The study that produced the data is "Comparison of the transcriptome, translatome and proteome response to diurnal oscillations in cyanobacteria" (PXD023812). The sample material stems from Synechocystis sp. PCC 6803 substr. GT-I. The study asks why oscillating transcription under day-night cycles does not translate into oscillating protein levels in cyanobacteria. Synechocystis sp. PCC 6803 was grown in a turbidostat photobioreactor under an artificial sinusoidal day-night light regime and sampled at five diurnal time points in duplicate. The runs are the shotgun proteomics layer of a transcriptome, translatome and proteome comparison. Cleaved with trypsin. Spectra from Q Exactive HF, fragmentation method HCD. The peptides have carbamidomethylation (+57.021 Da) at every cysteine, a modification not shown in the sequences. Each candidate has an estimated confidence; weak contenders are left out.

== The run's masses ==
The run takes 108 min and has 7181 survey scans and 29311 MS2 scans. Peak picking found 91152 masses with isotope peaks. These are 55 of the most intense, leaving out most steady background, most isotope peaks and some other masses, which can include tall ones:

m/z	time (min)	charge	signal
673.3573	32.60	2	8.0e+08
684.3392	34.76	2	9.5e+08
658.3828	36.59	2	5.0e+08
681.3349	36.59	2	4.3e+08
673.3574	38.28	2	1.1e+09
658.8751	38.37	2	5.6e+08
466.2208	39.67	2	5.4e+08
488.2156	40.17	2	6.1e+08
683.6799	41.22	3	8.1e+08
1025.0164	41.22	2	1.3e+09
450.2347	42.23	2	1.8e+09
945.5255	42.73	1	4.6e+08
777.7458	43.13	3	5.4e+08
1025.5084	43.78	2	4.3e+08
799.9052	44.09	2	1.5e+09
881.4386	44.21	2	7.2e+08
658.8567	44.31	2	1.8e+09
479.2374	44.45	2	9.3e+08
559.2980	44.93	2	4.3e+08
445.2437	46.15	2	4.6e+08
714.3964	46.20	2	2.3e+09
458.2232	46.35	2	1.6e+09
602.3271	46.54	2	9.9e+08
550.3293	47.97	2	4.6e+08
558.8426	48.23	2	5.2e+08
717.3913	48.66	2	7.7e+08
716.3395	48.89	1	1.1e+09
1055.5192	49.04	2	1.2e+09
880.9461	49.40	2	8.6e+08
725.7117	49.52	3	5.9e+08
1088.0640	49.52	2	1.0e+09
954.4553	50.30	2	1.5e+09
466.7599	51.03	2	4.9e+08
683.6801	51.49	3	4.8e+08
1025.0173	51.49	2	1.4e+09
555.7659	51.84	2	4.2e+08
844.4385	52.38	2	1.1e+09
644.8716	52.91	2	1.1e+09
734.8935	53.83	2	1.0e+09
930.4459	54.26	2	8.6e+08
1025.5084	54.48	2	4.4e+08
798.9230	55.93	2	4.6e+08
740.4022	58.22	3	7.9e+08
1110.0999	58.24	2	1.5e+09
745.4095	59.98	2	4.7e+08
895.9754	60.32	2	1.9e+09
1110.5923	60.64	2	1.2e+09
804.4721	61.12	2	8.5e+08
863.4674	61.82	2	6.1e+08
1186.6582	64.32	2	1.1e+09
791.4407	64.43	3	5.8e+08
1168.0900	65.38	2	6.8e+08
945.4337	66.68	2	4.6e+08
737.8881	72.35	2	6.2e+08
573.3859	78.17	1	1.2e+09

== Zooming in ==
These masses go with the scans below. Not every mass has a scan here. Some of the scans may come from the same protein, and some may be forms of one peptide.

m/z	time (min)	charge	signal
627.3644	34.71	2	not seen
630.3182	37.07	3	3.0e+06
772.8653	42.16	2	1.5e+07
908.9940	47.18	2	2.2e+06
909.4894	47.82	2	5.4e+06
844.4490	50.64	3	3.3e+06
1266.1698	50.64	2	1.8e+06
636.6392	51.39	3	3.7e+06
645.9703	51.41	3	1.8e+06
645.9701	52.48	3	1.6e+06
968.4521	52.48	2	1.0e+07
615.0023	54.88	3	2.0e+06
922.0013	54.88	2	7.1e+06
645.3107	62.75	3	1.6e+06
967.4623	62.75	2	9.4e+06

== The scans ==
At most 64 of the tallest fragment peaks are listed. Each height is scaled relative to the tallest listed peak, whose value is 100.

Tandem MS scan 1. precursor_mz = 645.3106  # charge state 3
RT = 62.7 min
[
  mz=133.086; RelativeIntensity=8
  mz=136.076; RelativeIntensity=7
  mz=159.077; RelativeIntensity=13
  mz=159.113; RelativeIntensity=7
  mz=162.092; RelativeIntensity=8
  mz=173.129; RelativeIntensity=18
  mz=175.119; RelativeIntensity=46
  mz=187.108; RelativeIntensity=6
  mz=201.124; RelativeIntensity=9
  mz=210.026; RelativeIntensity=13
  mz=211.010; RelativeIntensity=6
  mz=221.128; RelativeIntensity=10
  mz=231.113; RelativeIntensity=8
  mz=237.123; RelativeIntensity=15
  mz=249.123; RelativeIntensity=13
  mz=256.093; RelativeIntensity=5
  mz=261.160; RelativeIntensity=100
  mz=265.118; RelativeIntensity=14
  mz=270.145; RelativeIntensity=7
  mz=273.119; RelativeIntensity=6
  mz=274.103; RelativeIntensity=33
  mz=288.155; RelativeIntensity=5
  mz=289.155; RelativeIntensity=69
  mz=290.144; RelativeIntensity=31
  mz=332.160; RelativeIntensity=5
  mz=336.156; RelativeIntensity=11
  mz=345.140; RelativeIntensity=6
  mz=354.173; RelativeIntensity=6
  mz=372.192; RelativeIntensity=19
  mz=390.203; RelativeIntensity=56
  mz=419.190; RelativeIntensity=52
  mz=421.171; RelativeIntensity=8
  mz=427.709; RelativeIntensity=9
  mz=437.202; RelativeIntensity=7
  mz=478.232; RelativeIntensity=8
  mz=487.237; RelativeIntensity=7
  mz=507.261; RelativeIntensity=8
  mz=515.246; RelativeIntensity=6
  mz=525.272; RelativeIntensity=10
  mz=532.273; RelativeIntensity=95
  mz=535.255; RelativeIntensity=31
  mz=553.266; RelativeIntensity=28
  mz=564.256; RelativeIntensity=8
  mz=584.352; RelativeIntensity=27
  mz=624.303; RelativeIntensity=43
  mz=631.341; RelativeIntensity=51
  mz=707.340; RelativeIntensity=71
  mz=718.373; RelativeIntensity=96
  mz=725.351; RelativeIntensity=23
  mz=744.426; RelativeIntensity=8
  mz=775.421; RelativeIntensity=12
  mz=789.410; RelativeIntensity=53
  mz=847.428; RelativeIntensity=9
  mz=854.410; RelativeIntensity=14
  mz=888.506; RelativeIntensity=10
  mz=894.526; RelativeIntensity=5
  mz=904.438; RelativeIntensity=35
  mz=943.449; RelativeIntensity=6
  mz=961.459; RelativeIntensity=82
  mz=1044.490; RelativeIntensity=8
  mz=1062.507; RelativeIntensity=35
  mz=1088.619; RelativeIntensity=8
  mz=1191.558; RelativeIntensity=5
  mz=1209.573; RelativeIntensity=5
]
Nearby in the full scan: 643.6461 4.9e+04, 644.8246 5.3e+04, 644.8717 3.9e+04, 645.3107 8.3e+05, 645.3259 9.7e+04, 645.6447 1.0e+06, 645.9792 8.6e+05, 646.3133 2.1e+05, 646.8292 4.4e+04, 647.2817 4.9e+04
Fragment annotation:
  175.119 y1 +R
  290.144 y2 +D
  419.190 y3 +E
  532.273 y4 +L
  631.341 y5 +V
  718.373 y6 +S
  789.410 y7 +A
  904.438 y8 +D
  961.459 y9 +G
  1062.507 y10 +T
  1209.573 y11 +F
  289.155 b2 +(+26)-YV
  390.203 b3 +T
  553.266 b4 +Y
  624.303 b5 +A
  725.351 b6 +T
  273.119 y2-NH3
  515.246 y4-NH3
  943.449 y9-H2O
  1044.490 y10-H2O
  1191.558 y11-H2O
  372.192 b3-H2O
  535.255 b4-H2O
  707.340 b6-H2O
  854.410 b7-H2O
  162.092 a1
  261.160 a2
  525.272 a4
  159.077 int(TG)
  159.113 int(SV-CO)
  173.129 int(VT-CO)
  187.108 int(SV)
  201.124 int(VT)
  221.128 int(TF-CO)
  231.113 int(TF-H2O)
  237.123 int(TY-CO)
  249.123 int(TF)
  256.093 int(TGD-H2O)
  265.118 int(TY)
  274.103 int(TGD)
  336.156 int(TYA)
  345.140 int(TGDA)
  421.171 int(FTGD)
  437.202 int(TYAT)
  136.076 immonium Y
Peptide call: (+26)-YVTYATFTGDASVLEDR
Estimated probability: 85%
Other candidates: something else, probability 15%
Protein: C-phycocyanin beta subunit (cpcB, Q54714)

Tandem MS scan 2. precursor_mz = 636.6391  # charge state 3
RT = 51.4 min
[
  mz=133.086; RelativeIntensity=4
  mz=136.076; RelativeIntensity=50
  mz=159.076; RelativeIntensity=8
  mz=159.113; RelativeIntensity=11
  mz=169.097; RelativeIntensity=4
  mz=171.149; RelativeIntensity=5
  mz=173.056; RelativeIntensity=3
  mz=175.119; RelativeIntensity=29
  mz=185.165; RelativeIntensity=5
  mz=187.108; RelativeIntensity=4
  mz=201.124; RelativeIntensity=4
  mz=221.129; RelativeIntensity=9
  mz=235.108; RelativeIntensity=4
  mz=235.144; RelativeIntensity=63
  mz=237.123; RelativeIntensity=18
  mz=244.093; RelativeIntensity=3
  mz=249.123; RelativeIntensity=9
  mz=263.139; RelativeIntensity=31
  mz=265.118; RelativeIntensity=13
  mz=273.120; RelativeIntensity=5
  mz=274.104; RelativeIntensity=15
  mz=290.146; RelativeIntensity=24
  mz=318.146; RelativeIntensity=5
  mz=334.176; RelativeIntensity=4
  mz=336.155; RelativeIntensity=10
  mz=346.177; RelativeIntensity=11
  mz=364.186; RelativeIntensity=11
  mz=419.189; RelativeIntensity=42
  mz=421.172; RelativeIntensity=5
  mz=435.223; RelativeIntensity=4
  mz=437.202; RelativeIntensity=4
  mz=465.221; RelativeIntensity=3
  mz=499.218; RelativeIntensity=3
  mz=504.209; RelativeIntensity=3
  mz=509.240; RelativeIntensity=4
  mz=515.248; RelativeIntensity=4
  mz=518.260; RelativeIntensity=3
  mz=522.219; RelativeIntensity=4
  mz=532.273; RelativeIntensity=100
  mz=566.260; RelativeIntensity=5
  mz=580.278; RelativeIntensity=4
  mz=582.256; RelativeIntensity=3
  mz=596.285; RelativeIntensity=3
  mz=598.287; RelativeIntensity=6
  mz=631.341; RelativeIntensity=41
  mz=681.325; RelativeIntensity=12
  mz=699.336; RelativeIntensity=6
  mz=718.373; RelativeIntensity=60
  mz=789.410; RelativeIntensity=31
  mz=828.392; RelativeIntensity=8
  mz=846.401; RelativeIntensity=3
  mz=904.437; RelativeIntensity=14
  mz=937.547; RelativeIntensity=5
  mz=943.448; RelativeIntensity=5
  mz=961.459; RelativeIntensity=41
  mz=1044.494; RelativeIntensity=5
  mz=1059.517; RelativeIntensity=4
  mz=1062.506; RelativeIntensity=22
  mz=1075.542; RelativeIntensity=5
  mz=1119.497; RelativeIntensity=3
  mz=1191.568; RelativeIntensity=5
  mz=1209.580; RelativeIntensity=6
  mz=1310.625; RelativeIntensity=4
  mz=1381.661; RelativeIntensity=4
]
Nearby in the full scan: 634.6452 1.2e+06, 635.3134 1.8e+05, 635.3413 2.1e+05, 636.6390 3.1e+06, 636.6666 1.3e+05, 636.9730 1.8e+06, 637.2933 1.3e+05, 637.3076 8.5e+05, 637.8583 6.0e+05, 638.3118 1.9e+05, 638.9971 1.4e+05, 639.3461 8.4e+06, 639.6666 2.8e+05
Compared with scan 1, the neutral mass is about 26.01 Da lighter. Shared peaks include scan 1's y4, y5, y6, y7, y8, y9, y10 and y11. Shifted by that mass: that scan's b2 to 263.139, b3 to 364.186, b5 to 598.287, b6 to 699.336.
Fragment annotation:
  175.119 y1 +R
  290.146 y2 +D
  419.189 y3 +E
  532.273 y4 +L
  631.341 y5 +V
  718.373 y6 +S
  789.410 y7 +A
  904.437 y8 +D
  961.459 y9 +G
  1062.506 y10 +T
  1209.580 y11 +F
  1310.625 y12 +T
  1381.661 y13 +A
  263.139 b2 +YV
  364.186 b3 +T
  598.287 b5 +YA
  699.336 b6 +T
  846.401 b7 +F
  1119.497 b10 +TGD
  273.120 y2-NH3
  515.248 y4-NH3
  943.448 y9-H2O
  1044.494 y10-H2O
  1191.568 y11-H2O
  596.285 y11-H2O^2
  346.177 b3-H2O
  509.240 b4-H2O
  580.278 b5-H2O
  681.325 b6-H2O
  828.392 b7-H2O
  235.144 a2
  159.076 int(TG)
  159.113 int(SV-CO)
  169.097 int(SV-H2O)
  173.056 int(GD)
  187.108 int(SV)
  201.124 int(VT)
  221.129 int(TF-CO)
  235.108 int(YA)
  237.123 int(TY-CO)
  244.093 int(GDA)
  249.123 int(TF)
  265.118 int(TY)
  274.104 int(TGD)
  318.146 int(TYA-H2O)
  336.155 int(TYA)
  421.172 int(FTGD)
  435.223 int(VTYA)
  437.202 int(TYAT)
  136.076 immonium Y
Peptide call: YVTYATFTGDASVLEDR
Estimated probability: 99%
Other candidates: none
Protein: C-phycocyanin beta subunit (cpcB, Q54714)

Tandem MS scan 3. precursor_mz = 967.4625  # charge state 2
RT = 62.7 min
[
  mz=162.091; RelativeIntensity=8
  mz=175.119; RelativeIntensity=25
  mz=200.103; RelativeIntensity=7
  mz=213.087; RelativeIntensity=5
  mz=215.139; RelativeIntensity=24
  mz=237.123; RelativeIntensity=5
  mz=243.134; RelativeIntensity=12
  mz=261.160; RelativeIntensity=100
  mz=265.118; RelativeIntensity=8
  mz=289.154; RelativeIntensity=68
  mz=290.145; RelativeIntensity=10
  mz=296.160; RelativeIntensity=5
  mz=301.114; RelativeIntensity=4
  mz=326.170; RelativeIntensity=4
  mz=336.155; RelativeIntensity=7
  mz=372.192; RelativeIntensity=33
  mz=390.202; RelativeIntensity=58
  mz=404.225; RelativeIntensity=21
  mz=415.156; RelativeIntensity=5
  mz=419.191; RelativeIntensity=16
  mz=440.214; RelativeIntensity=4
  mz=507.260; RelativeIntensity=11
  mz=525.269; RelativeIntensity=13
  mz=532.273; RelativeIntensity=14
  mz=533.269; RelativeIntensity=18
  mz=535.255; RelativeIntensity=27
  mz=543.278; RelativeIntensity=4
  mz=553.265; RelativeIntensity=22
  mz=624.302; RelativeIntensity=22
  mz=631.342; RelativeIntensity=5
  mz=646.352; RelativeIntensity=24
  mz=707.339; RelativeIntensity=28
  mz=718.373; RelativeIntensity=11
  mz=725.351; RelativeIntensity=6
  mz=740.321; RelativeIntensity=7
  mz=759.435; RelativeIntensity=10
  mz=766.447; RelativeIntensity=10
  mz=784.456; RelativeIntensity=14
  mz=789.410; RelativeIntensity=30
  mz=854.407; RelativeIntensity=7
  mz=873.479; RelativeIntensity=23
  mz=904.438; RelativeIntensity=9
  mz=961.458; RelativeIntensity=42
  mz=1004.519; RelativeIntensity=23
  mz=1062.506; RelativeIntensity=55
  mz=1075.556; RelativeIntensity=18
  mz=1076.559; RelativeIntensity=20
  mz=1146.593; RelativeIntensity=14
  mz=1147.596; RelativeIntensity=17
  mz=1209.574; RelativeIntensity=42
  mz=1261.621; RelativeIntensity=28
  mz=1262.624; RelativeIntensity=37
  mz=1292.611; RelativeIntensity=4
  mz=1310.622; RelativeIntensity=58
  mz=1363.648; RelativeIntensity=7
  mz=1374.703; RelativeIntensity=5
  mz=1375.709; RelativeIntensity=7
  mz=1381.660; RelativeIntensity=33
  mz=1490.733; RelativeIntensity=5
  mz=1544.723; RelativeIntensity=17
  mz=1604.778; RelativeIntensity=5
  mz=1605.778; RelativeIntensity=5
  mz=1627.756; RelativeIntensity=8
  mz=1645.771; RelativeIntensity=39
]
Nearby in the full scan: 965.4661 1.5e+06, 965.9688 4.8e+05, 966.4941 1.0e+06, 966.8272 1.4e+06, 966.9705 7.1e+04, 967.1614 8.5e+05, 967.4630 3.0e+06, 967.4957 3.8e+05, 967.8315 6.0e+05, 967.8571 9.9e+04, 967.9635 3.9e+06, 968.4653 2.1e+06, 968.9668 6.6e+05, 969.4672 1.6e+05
Same neutral mass as scan 1, at another charge and at about the same time. Recurring here: scan 1's y4, y5, y6, y7, y8, y9, y10 and y11.
Fragment annotation:
  175.119 y1 +R
  290.145 y2 +D
  419.191 y3 +E
  532.273 y4 +L
  631.342 y5 +V
  718.373 y6 +S
  789.410 y7 +A
  904.438 y8 +D
  961.458 y9 +G
  1062.506 y10 +T
  1209.574 y11 +F
  1310.622 y12 +T
  1381.660 y13 +A
  1544.723 y14 +Y
  1645.771 y15 +T
  289.154 b2 +(+26)-YV
  390.202 b3 +T
  553.265 b4 +Y
  624.302 b5 +A
  725.351 b6 +T
  1292.611 y12-H2O
  1363.648 y13-H2O
  1627.756 y15-H2O
  372.192 b3-H2O
  535.255 b4-H2O
  707.339 b6-H2O
  854.407 b7-H2O
  162.091 a1
  261.160 a2
  525.269 a4
  215.139 int(LE-CO)
  237.123 int(TY-CO)
  243.134 int(LE)
  265.118 int(TY)
  336.155 int(TYA)
Peptide call: (+26)-YVTYATFTGDASVLEDR
Estimated probability: 75%
Other candidates: something else, probability 25%
Protein: C-phycocyanin beta subunit (cpcB, Q54714), if the peptide is right

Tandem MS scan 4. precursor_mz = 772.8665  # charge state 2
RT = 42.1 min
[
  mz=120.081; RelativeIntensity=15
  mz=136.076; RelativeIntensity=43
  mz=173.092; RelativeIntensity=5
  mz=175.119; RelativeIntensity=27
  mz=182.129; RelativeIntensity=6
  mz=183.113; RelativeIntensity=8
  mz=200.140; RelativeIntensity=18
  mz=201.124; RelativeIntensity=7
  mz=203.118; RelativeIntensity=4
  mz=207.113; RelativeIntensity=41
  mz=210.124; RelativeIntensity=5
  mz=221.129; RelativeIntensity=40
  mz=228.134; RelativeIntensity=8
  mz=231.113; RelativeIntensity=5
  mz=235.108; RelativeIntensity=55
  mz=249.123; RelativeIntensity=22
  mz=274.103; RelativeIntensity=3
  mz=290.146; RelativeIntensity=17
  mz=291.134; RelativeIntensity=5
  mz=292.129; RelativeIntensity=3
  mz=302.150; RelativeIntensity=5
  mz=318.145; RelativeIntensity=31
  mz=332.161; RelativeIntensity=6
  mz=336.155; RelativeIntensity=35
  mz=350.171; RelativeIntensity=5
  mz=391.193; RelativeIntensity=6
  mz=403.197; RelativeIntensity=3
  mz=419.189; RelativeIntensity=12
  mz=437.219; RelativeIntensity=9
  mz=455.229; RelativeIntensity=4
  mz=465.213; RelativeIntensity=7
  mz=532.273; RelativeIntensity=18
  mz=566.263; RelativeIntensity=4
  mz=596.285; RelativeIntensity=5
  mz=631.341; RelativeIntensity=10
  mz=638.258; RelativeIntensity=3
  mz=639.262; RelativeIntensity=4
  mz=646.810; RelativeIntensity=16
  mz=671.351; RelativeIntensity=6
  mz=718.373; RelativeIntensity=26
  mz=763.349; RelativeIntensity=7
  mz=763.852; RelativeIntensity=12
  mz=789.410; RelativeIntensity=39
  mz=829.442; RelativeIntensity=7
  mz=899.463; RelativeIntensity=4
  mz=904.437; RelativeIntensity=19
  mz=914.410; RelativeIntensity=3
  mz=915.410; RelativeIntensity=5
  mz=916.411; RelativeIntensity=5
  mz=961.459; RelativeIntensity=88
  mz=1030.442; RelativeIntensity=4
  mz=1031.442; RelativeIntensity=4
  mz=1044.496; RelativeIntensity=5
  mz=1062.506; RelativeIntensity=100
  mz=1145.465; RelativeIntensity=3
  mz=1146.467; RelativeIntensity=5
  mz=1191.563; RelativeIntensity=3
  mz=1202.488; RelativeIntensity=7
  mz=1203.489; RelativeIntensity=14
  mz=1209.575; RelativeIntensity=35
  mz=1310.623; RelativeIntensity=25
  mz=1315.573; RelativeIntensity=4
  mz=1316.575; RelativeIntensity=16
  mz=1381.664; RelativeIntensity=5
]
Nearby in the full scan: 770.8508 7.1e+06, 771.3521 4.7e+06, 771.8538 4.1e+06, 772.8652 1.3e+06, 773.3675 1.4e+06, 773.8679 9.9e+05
Against scan 2, the neutral mass is about 363.18 Da lighter. The peaks in common include scan 2's y6, y7, y8, y9, y10, y11, y12 and y13. Shifted by that mass: scan 2's b5 to 235.108 (b2 here), b6 to 336.155 (b3 here).
Fragment annotation:
  175.119 y1 +R
  290.146 y2 +D
  419.189 y3 +E
  532.273 y4 +L
  631.341 y5 +V
  718.373 y6 +S
  789.410 y7 +A
  904.437 y8 +D
  961.459 y9 +G
  1062.506 y10 +T
  1209.575 y11 +F
  1310.623 y12 +T
  1381.664 y13 +A
  235.108 b2 +YA
  336.155 b3 +T
  1044.496 y10-H2O
  1191.563 y11-H2O
  596.285 y11-H2O^2
  646.810 y12-H2O^2
  318.145 b3-H2O
  465.213 b4-H2O
  566.263 b5-H2O
  207.113 a2
  173.092 int(AT)
  221.129 int(TF-CO)
  231.113 int(TF-H2O)
  249.123 int(TF)
  274.103 int(TGD)
  332.161 int(TFT-H2O)
  350.171 int(TFT)
  120.081 immonium F
  136.076 immonium Y
Peptide call: YATFTGDASVLEDR
Estimated probability: 99%
Other candidates: none
Protein: C-phycocyanin beta subunit (cpcB, Q54714)

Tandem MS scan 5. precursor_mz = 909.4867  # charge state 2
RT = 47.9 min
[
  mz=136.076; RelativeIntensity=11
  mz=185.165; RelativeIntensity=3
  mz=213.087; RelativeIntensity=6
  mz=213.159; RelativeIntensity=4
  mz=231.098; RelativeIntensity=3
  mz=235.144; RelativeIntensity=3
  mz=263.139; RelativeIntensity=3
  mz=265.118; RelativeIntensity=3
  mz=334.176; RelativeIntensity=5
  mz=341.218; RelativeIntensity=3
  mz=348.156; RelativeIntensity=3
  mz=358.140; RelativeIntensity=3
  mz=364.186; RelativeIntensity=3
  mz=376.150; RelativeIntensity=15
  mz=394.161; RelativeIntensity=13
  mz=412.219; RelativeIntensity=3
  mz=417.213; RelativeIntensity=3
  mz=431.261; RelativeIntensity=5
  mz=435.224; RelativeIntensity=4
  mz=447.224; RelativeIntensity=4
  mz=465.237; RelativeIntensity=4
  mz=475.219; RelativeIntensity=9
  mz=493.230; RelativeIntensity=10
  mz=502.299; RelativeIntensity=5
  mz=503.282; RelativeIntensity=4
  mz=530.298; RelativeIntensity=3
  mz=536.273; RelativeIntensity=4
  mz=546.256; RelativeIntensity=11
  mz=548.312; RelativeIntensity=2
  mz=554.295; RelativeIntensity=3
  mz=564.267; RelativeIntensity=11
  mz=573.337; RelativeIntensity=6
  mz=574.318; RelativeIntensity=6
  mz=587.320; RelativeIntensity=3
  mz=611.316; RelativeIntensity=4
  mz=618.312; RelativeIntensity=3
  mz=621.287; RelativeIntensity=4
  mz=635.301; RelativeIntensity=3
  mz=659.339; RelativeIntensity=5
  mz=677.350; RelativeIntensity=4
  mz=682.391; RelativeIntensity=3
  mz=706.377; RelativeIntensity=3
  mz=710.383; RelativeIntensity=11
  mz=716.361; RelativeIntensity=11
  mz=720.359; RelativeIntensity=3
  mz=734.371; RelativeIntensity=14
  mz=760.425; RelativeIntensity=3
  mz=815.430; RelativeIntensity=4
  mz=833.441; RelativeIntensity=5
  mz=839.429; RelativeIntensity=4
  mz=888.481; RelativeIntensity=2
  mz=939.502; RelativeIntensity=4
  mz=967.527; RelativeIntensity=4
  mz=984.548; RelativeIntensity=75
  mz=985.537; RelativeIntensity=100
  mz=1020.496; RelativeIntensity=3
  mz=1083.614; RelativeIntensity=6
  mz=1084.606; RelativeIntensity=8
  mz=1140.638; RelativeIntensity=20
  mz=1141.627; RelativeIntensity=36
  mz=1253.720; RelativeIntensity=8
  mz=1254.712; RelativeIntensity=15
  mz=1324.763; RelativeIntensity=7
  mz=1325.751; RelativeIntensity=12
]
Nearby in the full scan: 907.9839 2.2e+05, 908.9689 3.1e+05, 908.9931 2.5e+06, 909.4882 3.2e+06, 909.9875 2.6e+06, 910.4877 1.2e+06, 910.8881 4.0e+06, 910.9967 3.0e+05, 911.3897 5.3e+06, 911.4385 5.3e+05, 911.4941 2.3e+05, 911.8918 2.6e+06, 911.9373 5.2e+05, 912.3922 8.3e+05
Fragment annotation: -
Peptide call: unknown

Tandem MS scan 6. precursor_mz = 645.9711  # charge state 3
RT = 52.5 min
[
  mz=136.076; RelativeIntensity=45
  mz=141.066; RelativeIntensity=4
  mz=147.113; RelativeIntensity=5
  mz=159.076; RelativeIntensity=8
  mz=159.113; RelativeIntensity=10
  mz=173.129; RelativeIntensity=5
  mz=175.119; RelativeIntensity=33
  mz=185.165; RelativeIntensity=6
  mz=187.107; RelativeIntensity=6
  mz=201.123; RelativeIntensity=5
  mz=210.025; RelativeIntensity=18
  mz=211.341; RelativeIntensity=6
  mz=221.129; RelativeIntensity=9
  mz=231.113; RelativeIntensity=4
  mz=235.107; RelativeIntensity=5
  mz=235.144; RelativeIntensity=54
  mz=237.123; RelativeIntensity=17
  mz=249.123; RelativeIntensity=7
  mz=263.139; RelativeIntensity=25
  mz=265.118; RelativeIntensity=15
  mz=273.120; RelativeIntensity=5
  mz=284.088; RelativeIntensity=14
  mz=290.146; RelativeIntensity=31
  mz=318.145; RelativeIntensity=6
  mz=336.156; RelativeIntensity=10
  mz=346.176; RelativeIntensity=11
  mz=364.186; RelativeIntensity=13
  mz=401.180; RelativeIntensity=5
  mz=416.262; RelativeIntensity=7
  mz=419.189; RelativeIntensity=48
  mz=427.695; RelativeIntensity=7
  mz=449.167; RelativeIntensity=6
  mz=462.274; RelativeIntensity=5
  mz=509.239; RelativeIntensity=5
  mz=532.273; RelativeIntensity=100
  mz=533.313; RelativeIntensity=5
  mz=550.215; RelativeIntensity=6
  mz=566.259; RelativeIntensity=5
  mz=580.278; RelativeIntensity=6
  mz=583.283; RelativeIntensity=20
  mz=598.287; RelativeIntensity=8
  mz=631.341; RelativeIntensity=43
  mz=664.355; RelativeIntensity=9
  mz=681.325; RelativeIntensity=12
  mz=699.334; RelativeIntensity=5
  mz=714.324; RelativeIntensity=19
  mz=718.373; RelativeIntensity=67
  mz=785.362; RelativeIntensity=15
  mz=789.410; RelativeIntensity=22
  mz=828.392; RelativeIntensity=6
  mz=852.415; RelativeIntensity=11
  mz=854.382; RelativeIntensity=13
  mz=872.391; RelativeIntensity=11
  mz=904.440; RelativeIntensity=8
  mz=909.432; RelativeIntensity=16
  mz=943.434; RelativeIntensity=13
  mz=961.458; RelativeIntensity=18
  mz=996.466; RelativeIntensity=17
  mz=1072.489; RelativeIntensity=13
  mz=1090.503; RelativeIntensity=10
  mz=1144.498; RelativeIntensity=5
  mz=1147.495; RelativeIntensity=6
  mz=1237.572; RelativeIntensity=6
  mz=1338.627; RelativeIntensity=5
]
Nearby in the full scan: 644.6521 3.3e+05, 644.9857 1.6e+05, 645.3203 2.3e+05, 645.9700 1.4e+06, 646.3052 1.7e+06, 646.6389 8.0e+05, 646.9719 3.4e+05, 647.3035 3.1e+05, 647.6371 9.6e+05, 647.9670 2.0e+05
Relative to scan 2, the neutral mass is about 28.00 Da heavier. Recurring here: scan 2's y2, y3, y4, y5, y6, y7, y8 and y9. Shifted by that mass: that scan's b10 to 1147.495, y10 to 1090.503, y11 to 1237.572, y12 to 1338.627.
Fragment annotation:
  175.119 y1 +R
  290.146 y2 +D
  419.189 y3 +E
  532.273 y4 +L
  631.341 y5 +V
  718.373 y6 +S
  789.410 y7 +A
  904.440 y8 +D
  961.458 y9 +G
  1090.503 y10 +T(fo)
  1237.572 y11 +F
  1338.627 y12 +T
  263.139 b2 +YV
  364.186 b3 +T
  598.287 b5 +YA
  699.334 b6 +T
  1147.495 b10
  273.120 y2-NH3
  401.180 y3-H2O
  1072.489 y10-H2O
  346.176 b3-H2O
  509.239 b4-H2O
  580.278 b5-H2O
  681.325 b6-H2O
  828.392 b7-H2O
  235.144 a2
  141.066 int(AS-H2O)
  159.076 int(AS)
  159.113 int(SV-CO)
  173.129 int(VT-CO)
  187.107 int(SV)
  201.123 int(VT)
  221.129 int(TF-CO)
  231.113 int(TF-H2O)
  235.107 int(YA)
  237.123 int(TY-CO)
  249.123 int(TF)
  265.118 int(TY)
  318.145 int(TYA-H2O)
  336.156 int(TYA)
  449.167 int(FT(fo)GD)
  136.076 immonium Y
Peptide call: YVTYATFT(fo)GDASVLEDR
Estimated probability: 90%
Other candidates: none
Protein: C-phycocyanin beta subunit (cpcB, Q54714)

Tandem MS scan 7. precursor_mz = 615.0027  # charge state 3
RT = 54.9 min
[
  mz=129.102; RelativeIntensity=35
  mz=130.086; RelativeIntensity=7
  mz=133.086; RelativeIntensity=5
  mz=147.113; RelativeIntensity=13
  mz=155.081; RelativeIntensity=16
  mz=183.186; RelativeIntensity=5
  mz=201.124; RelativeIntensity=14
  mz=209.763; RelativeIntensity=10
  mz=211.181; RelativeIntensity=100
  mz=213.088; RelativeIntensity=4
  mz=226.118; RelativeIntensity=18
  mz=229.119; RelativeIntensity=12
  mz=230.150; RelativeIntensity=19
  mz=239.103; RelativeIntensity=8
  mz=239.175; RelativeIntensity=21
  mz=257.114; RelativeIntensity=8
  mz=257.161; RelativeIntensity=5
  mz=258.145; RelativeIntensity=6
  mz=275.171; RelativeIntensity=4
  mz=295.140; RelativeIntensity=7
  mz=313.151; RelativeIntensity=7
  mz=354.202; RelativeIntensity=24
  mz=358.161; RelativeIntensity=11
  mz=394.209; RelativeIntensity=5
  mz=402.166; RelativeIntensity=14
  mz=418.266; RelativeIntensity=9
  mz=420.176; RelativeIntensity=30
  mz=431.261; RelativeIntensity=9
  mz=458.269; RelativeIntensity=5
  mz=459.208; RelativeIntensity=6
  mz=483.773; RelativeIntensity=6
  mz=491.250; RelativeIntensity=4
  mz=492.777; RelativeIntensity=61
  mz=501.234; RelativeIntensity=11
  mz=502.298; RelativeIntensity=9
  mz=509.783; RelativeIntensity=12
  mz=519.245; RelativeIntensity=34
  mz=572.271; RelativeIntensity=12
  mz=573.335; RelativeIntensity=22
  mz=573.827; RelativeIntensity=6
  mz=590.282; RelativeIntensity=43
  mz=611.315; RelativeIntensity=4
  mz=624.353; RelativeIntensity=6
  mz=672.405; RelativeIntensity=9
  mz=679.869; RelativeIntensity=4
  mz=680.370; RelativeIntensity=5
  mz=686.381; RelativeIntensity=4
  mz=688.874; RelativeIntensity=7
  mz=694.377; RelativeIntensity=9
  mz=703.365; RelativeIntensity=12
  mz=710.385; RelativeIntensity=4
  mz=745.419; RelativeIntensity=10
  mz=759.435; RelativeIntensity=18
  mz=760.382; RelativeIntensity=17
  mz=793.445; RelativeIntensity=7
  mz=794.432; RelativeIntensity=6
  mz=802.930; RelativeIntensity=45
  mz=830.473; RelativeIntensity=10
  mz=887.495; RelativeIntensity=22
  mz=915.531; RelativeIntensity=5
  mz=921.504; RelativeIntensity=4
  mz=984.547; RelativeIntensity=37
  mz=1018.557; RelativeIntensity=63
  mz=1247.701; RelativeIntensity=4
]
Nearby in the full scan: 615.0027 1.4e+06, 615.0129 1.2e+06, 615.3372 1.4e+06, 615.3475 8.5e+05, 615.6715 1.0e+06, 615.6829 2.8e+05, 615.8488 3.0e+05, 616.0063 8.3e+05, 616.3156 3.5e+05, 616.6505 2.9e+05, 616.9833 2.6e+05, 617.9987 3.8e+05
Fragment annotation:
  147.113 y1 +K
  275.171 y2 +Q
  431.261 y4 +GV
  502.298 y5 +A
  573.335 y6 +A
  672.405 y7 +V
  759.435 y8 +S
  830.473 y9 +A
  887.495 y10 +G
  984.547 y11 +P
  492.777 y11^2
  257.114 b2 +(+26)-ET
  420.176 b3 +Y
  519.245 b4 +V
  590.282 b5 +A
  703.365 b6 +L
  760.382 b7 +G
  129.102 y1-H2O
  130.086 y1-NH3
  257.161 y2-H2O
  258.145 y2-NH3
  483.773 y11-H2O^2
  239.103 b2-H2O
  402.166 b3-H2O
  501.234 b4-H2O
  572.271 b5-H2O
  229.119 a2
  491.250 a4
  155.081 int(PG)
  226.118 int(PGA)
  313.151 int(PGAS)
Peptide call: (+26)-ETYVALGVPGASVAAGVQK
Estimated probability: 90%
Other candidates: none
Protein: C-phycocyanin beta subunit (cpcB, Q54714)

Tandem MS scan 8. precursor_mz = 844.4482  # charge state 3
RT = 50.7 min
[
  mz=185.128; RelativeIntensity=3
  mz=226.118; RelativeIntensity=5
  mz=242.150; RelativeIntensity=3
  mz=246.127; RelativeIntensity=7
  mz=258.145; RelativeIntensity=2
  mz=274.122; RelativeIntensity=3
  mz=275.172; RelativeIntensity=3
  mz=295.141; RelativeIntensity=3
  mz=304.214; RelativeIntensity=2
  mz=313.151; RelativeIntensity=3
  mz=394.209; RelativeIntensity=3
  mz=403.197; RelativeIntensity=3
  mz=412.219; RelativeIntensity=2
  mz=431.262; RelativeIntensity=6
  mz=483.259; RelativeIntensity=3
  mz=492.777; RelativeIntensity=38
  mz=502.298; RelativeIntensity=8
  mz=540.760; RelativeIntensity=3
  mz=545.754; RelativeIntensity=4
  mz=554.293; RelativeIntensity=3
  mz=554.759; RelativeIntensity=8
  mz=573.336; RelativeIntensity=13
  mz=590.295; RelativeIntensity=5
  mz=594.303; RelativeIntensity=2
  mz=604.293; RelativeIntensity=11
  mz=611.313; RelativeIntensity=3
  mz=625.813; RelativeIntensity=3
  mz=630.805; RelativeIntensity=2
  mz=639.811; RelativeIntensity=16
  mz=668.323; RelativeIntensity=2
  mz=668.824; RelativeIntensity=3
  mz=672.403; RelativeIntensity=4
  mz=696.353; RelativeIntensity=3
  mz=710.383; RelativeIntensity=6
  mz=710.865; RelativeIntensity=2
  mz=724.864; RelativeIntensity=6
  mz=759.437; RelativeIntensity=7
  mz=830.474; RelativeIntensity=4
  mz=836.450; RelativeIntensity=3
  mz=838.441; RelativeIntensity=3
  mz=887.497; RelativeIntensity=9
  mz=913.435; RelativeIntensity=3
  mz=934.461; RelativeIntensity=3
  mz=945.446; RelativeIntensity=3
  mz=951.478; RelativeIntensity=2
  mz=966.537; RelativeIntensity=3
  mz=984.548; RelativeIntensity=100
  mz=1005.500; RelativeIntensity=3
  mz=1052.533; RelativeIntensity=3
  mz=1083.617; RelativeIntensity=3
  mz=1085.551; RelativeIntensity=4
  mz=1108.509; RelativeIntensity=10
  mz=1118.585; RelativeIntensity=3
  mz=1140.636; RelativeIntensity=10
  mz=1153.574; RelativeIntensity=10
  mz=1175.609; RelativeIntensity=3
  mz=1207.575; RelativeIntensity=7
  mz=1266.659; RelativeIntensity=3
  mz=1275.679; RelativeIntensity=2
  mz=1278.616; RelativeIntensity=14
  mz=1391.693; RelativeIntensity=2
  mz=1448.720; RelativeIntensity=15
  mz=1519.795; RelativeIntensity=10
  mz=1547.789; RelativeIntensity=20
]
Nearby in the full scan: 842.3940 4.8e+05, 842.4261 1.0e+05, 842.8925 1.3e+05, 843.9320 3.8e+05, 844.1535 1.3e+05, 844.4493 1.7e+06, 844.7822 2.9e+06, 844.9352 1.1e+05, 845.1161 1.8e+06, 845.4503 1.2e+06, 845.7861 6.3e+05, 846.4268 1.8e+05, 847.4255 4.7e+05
Compared with scan 7, the neutral mass is about 688.34 Da heavier. Recurring here: that scan's y5, y6, y7, y8, y9, y10, y11 and y11^2. Moved by the same mass: scan 7's b2 to 945.446 (b8 here), b3 to 1108.509 (b9 here), b4 to 1207.575 (b10 here), b5 to 1278.616 (b11 here), b6 to 1391.693 (b12 here).
Fragment annotation:
  275.172 y2 +QK
  431.262 y4 +GV
  502.298 y5 +A
  573.336 y6 +A
  672.403 y7 +V
  759.437 y8 +S
  830.474 y9 +A
  887.497 y10 +G
  984.548 y11 +P
  492.777 y11^2
  1083.617 y12 +V
  1140.636 y13 +G
  274.122 b2 +CL
  945.446 b8
  1108.509 b9 +Y
  554.759 b9^2
  1207.575 b10 +V
  604.293 b10^2
  1278.616 b11 +A
  639.811 b11^2
  1391.693 b12 +L
  696.353 b12^2
  1448.720 b13 +G
  724.864 b13^2
  1547.789 b14 +V
  258.145 y2-NH3
  966.537 y11-H2O
  545.754 b9-H2O^2
  630.805 b11-H2O^2
  246.127 a2
  1519.795 a14
  838.441 parent-H2O^3
  185.128 int(AL)
  226.118 int(PGA)
  242.150 int(ALG)
  313.151 int(PGAS)
  412.219 int(PGASV)
  483.259 int(PGASVA)
Peptide call: CLN(deam)GLRETYVALGVPGASVAAGVQK
Estimated probability: 90%
Other candidates: none
Protein: C-phycocyanin beta subunit (cpcB, Q54714)

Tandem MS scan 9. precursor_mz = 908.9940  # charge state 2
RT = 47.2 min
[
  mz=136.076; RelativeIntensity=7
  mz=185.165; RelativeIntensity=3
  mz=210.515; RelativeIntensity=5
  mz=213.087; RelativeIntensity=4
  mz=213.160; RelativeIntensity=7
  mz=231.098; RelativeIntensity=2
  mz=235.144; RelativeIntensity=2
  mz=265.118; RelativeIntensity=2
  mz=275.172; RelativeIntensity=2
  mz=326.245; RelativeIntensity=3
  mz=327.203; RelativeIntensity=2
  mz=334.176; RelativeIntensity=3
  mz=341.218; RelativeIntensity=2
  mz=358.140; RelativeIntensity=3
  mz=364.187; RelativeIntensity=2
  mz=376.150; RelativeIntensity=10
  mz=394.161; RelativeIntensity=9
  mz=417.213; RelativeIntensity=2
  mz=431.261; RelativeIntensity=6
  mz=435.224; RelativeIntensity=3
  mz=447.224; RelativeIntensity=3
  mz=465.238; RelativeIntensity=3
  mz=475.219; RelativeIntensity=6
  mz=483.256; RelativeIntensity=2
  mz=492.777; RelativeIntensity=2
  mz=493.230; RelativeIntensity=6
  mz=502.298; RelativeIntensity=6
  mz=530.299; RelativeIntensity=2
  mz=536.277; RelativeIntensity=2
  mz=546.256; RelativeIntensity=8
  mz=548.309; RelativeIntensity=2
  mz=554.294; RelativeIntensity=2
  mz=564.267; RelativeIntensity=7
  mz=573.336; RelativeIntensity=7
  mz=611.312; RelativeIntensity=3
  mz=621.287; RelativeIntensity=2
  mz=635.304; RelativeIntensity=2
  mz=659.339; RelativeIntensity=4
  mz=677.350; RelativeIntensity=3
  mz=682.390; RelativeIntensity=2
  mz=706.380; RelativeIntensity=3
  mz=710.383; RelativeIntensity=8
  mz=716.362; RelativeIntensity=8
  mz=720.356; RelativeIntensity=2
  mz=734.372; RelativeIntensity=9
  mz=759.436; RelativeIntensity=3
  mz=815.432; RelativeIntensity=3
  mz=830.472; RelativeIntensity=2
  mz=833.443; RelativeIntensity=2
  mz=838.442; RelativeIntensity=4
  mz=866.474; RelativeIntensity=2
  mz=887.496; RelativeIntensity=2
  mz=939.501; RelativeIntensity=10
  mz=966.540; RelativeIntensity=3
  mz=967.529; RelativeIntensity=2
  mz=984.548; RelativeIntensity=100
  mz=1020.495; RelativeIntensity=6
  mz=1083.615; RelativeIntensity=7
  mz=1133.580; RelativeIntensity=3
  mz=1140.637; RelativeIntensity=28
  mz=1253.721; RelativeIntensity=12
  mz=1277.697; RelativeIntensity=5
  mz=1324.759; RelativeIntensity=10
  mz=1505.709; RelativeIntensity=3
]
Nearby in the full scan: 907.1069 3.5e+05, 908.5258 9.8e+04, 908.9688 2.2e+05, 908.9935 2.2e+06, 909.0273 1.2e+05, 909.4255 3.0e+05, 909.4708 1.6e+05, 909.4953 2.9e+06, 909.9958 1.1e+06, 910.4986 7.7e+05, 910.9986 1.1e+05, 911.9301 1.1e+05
Relative to scan 7, the neutral mass is about 26.01 Da lighter. Shared peaks include that scan's y4, y5, y6, y8, y9, y10, y11 and y11^2. Moved by the same mass: scan 7's b2 to 231.098, b3 to 394.161, b4 to 493.230, b5 to 564.267, b6 to 677.350.
Fragment annotation:
  275.172 y2 +QK
  431.261 y4 +GV
  502.298 y5 +A
  573.336 y6 +A
  759.436 y8 +SV
  830.472 y9 +A
  887.496 y10 +G
  984.548 y11 +P
  492.777 y11^2
  1083.615 y12 +V
  1140.637 y13 +G
  1253.721 y14 +L
  1324.759 y15 +A
  231.098 b2 +ET
  394.161 b3 +Y
  493.230 b4 +V
  564.267 b5 +A
  677.350 b6 +L
  734.372 b7 +G
  833.443 b8 +V
  966.540 y11-H2O
  967.529 y11-NH3
  213.087 b2-H2O
  376.150 b3-H2O
  475.219 b4-H2O
  546.256 b5-H2O
  659.339 b6-H2O
  716.362 b7-H2O
  815.432 b8-H2O
  465.238 a4
  706.380 a7
  265.118 int(TY)
  334.176 int(YVA)
  341.218 int(VALG)
  364.187 int(TYV)
  435.224 int(TYVA)
  483.256 int(PGASVA)
  136.076 immonium Y
Peptide call: ETYVALGVPGASVAAGVQK
Estimated probability: 99%
Other candidates: none
Protein: C-phycocyanin beta subunit (cpcB, Q54714)

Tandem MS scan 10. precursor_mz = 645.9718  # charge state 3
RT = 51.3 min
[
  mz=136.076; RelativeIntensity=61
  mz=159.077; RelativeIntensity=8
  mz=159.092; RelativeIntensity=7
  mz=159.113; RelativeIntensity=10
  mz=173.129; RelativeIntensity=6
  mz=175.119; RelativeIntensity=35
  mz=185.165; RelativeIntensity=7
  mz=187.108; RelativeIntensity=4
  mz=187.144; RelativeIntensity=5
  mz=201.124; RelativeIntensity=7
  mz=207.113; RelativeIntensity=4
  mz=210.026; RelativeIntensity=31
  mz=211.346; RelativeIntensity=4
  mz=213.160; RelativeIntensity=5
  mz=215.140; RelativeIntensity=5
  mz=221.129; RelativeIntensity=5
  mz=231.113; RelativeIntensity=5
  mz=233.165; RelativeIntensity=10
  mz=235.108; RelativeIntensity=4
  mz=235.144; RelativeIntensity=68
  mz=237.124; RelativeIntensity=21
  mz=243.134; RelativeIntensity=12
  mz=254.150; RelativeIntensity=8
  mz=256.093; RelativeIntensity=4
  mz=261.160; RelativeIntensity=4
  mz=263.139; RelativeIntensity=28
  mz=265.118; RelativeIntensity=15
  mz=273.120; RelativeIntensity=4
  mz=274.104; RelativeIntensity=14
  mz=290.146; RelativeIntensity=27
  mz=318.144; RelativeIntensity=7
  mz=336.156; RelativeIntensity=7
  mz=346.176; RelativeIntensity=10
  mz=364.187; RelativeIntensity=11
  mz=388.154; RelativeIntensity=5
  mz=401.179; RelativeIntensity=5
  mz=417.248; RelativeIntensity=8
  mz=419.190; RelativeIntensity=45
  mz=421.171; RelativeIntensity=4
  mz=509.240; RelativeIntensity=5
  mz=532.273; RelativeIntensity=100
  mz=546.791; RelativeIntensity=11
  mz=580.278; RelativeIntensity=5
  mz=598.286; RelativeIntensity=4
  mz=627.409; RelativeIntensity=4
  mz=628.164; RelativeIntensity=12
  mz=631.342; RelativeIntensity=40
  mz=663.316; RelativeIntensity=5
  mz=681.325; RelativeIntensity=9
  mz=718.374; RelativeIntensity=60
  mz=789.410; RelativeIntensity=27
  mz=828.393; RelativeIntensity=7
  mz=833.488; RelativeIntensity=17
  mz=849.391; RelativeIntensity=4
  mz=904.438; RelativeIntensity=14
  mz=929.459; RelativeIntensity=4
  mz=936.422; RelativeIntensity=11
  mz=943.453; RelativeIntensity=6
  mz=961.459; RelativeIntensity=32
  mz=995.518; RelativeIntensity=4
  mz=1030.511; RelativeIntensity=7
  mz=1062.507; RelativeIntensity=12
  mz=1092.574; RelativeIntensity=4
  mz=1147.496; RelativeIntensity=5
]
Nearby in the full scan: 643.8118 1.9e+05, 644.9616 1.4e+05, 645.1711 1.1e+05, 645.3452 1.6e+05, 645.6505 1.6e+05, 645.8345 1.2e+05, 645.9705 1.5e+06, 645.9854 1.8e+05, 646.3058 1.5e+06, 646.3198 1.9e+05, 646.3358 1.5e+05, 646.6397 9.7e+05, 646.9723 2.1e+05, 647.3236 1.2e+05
The same precursor as scan 6. Recurring here: that scan's y2, y3, y4, y5, y6, y7, y8 and y9.
Fragment annotation:
  175.119 y1 +R
  290.146 y2 +D
  419.190 y3 +E
  532.273 y4 +L
  631.342 y5 +V
  718.374 y6 +S
  789.410 y7 +A
  904.438 y8 +D
  961.459 y9 +G
  263.139 b2 +YV
  364.187 b3 +T
  598.286 b5 +YA
  1147.496 b10
  273.120 y2-NH3
  401.179 y3-H2O
  943.453 y9-H2O
  346.176 b3-H2O
  509.240 b4-H2O
  580.278 b5-H2O
  681.325 b6-H2O
  828.393 b7-H2O
  235.144 a2
  159.077 int(AS)
  159.113 int(SV-CO)
  173.129 int(VT-CO)
  185.165 int(VL-CO)
  187.108 int(SV)
  201.124 int(VT)
  207.113 int(YA-CO)
  213.160 int(VL)
  215.140 int(LE-CO)
  235.108 int(YA)
  237.124 int(TY-CO)
  243.134 int(LE)
  256.093 int(DAS-H2O)
  265.118 int(TY)
  274.104 int(DAS)
  318.144 int(TYA-H2O)
  336.156 int(TYA)
  136.076 immonium Y
Peptide call: YVTYATFT(fo)GDASVLEDR
Estimated probability: 75%
Other candidates: YVTYAT(fo)FTGDASVLEDR, probability 10%; something else, probability 15%
Too few site-determining ions to place the modification firmly.
Protein: C-phycocyanin beta subunit (cpcB, Q54714)

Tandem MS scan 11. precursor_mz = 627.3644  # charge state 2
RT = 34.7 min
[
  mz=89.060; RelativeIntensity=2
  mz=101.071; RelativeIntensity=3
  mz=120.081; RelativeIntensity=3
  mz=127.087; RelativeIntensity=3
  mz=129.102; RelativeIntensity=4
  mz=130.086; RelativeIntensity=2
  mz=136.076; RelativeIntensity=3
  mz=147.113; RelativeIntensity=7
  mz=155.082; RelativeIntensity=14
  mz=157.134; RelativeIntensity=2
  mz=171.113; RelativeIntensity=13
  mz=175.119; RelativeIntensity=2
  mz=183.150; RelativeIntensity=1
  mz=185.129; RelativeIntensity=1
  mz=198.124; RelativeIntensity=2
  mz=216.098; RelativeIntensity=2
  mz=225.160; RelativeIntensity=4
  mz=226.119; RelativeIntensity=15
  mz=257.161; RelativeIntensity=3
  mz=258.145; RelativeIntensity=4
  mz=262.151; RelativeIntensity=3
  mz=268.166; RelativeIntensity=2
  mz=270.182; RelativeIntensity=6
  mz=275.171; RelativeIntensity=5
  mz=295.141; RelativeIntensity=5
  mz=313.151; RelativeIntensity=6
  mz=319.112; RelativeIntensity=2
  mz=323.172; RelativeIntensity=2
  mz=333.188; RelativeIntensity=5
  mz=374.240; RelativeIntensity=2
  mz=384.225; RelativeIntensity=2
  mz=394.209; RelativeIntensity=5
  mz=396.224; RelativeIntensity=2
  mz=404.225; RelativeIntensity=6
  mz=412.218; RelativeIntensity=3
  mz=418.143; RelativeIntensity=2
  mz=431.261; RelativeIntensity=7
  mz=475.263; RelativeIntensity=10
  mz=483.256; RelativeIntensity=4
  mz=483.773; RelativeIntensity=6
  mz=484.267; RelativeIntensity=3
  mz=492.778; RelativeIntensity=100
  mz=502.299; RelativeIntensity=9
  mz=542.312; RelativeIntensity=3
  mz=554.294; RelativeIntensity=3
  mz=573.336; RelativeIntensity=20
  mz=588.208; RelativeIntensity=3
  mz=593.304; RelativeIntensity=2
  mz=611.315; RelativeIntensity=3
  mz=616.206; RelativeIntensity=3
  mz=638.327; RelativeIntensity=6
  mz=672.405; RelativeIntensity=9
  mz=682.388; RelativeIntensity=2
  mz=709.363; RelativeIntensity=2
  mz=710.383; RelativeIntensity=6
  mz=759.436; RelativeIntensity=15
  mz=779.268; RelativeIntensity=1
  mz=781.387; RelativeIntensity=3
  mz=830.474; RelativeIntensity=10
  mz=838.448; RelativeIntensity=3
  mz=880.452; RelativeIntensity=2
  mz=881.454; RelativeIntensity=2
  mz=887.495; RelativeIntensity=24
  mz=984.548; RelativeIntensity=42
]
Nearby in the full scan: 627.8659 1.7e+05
Against scan 9, the neutral mass is about 563.26 Da lighter. The peaks in common include scan 9's y4, y5, y6, y8, y9, y10, y11 and y11^2. Shifted by that mass: that scan's b7 to 171.113 (b2 here), b8 to 270.182 (b3 here).
Fragment annotation:
  147.113 y1 +K
  275.171 y2 +Q
  374.240 y3 +V
  431.261 y4 +G
  502.299 y5 +A
  573.336 y6 +A
  672.405 y7 +V
  759.436 y8 +S
  830.474 y9 +A
  887.495 y10 +G
  984.548 y11 +P
  492.778 y11^2
  542.312 y12^2 +V
  171.113 b2 +LG
  270.182 b3 +V
  129.102 y1-H2O
  130.086 y1-NH3
  257.161 y2-H2O
  258.145 y2-NH3
  483.773 y11-H2O^2
  484.267 y11-NH3^2
  127.087 int(PG-CO)
  155.082 int(PG)
  216.098 int(GAS)
  226.119 int(PGA)
  313.151 int(PGAS)
  412.218 int(PGASV)
  483.256 int(PGASVA)
  101.071 immonium Q
Peptide call: LGVPGASVAAGVQK
Estimated probability: 99%
Other candidates: none
Protein: C-phycocyanin beta subunit (cpcB, Q54714)

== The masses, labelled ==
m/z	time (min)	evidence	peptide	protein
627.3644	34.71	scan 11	LGVPGASVAAGVQK	cpcB
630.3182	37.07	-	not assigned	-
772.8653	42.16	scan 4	YATFTGDASVLEDR	cpcB
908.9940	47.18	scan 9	ETYVALGVPGASVAAGVQK	cpcB
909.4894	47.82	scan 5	not assigned	-
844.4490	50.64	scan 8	CLN(deam)GLRETYVALGVPGASVAAGVQK	cpcB
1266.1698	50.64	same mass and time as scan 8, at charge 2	CLN(deam)GLRETYVALGVPGASVAAGVQK	cpcB
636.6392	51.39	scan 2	YVTYATFTGDASVLEDR	cpcB
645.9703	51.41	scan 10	YVTYATFT(fo)GDASVLEDR (site uncertain)	cpcB
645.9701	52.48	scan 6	YVTYATFT(fo)GDASVLEDR	cpcB
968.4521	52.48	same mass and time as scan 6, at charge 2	YVTYATFT(fo)GDASVLEDR	cpcB
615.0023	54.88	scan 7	(+26)-ETYVALGVPGASVAAGVQK	cpcB
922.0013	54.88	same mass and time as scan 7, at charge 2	(+26)-ETYVALGVPGASVAAGVQK	cpcB
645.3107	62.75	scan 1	(+26)-YVTYATFTGDASVLEDR	cpcB
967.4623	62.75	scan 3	(+26)-YVTYATFTGDASVLEDR (uncertain)	cpcB, if the peptide is right

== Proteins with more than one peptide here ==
- Scans 1, 2, 4, 6, 7, 8, 9, 10 and 11: 5 peptides of C-phycocyanin beta subunit (cpcB, Q54714). These scans cover residues 92-133 of its 172 residues. Scan 3 may belong here too.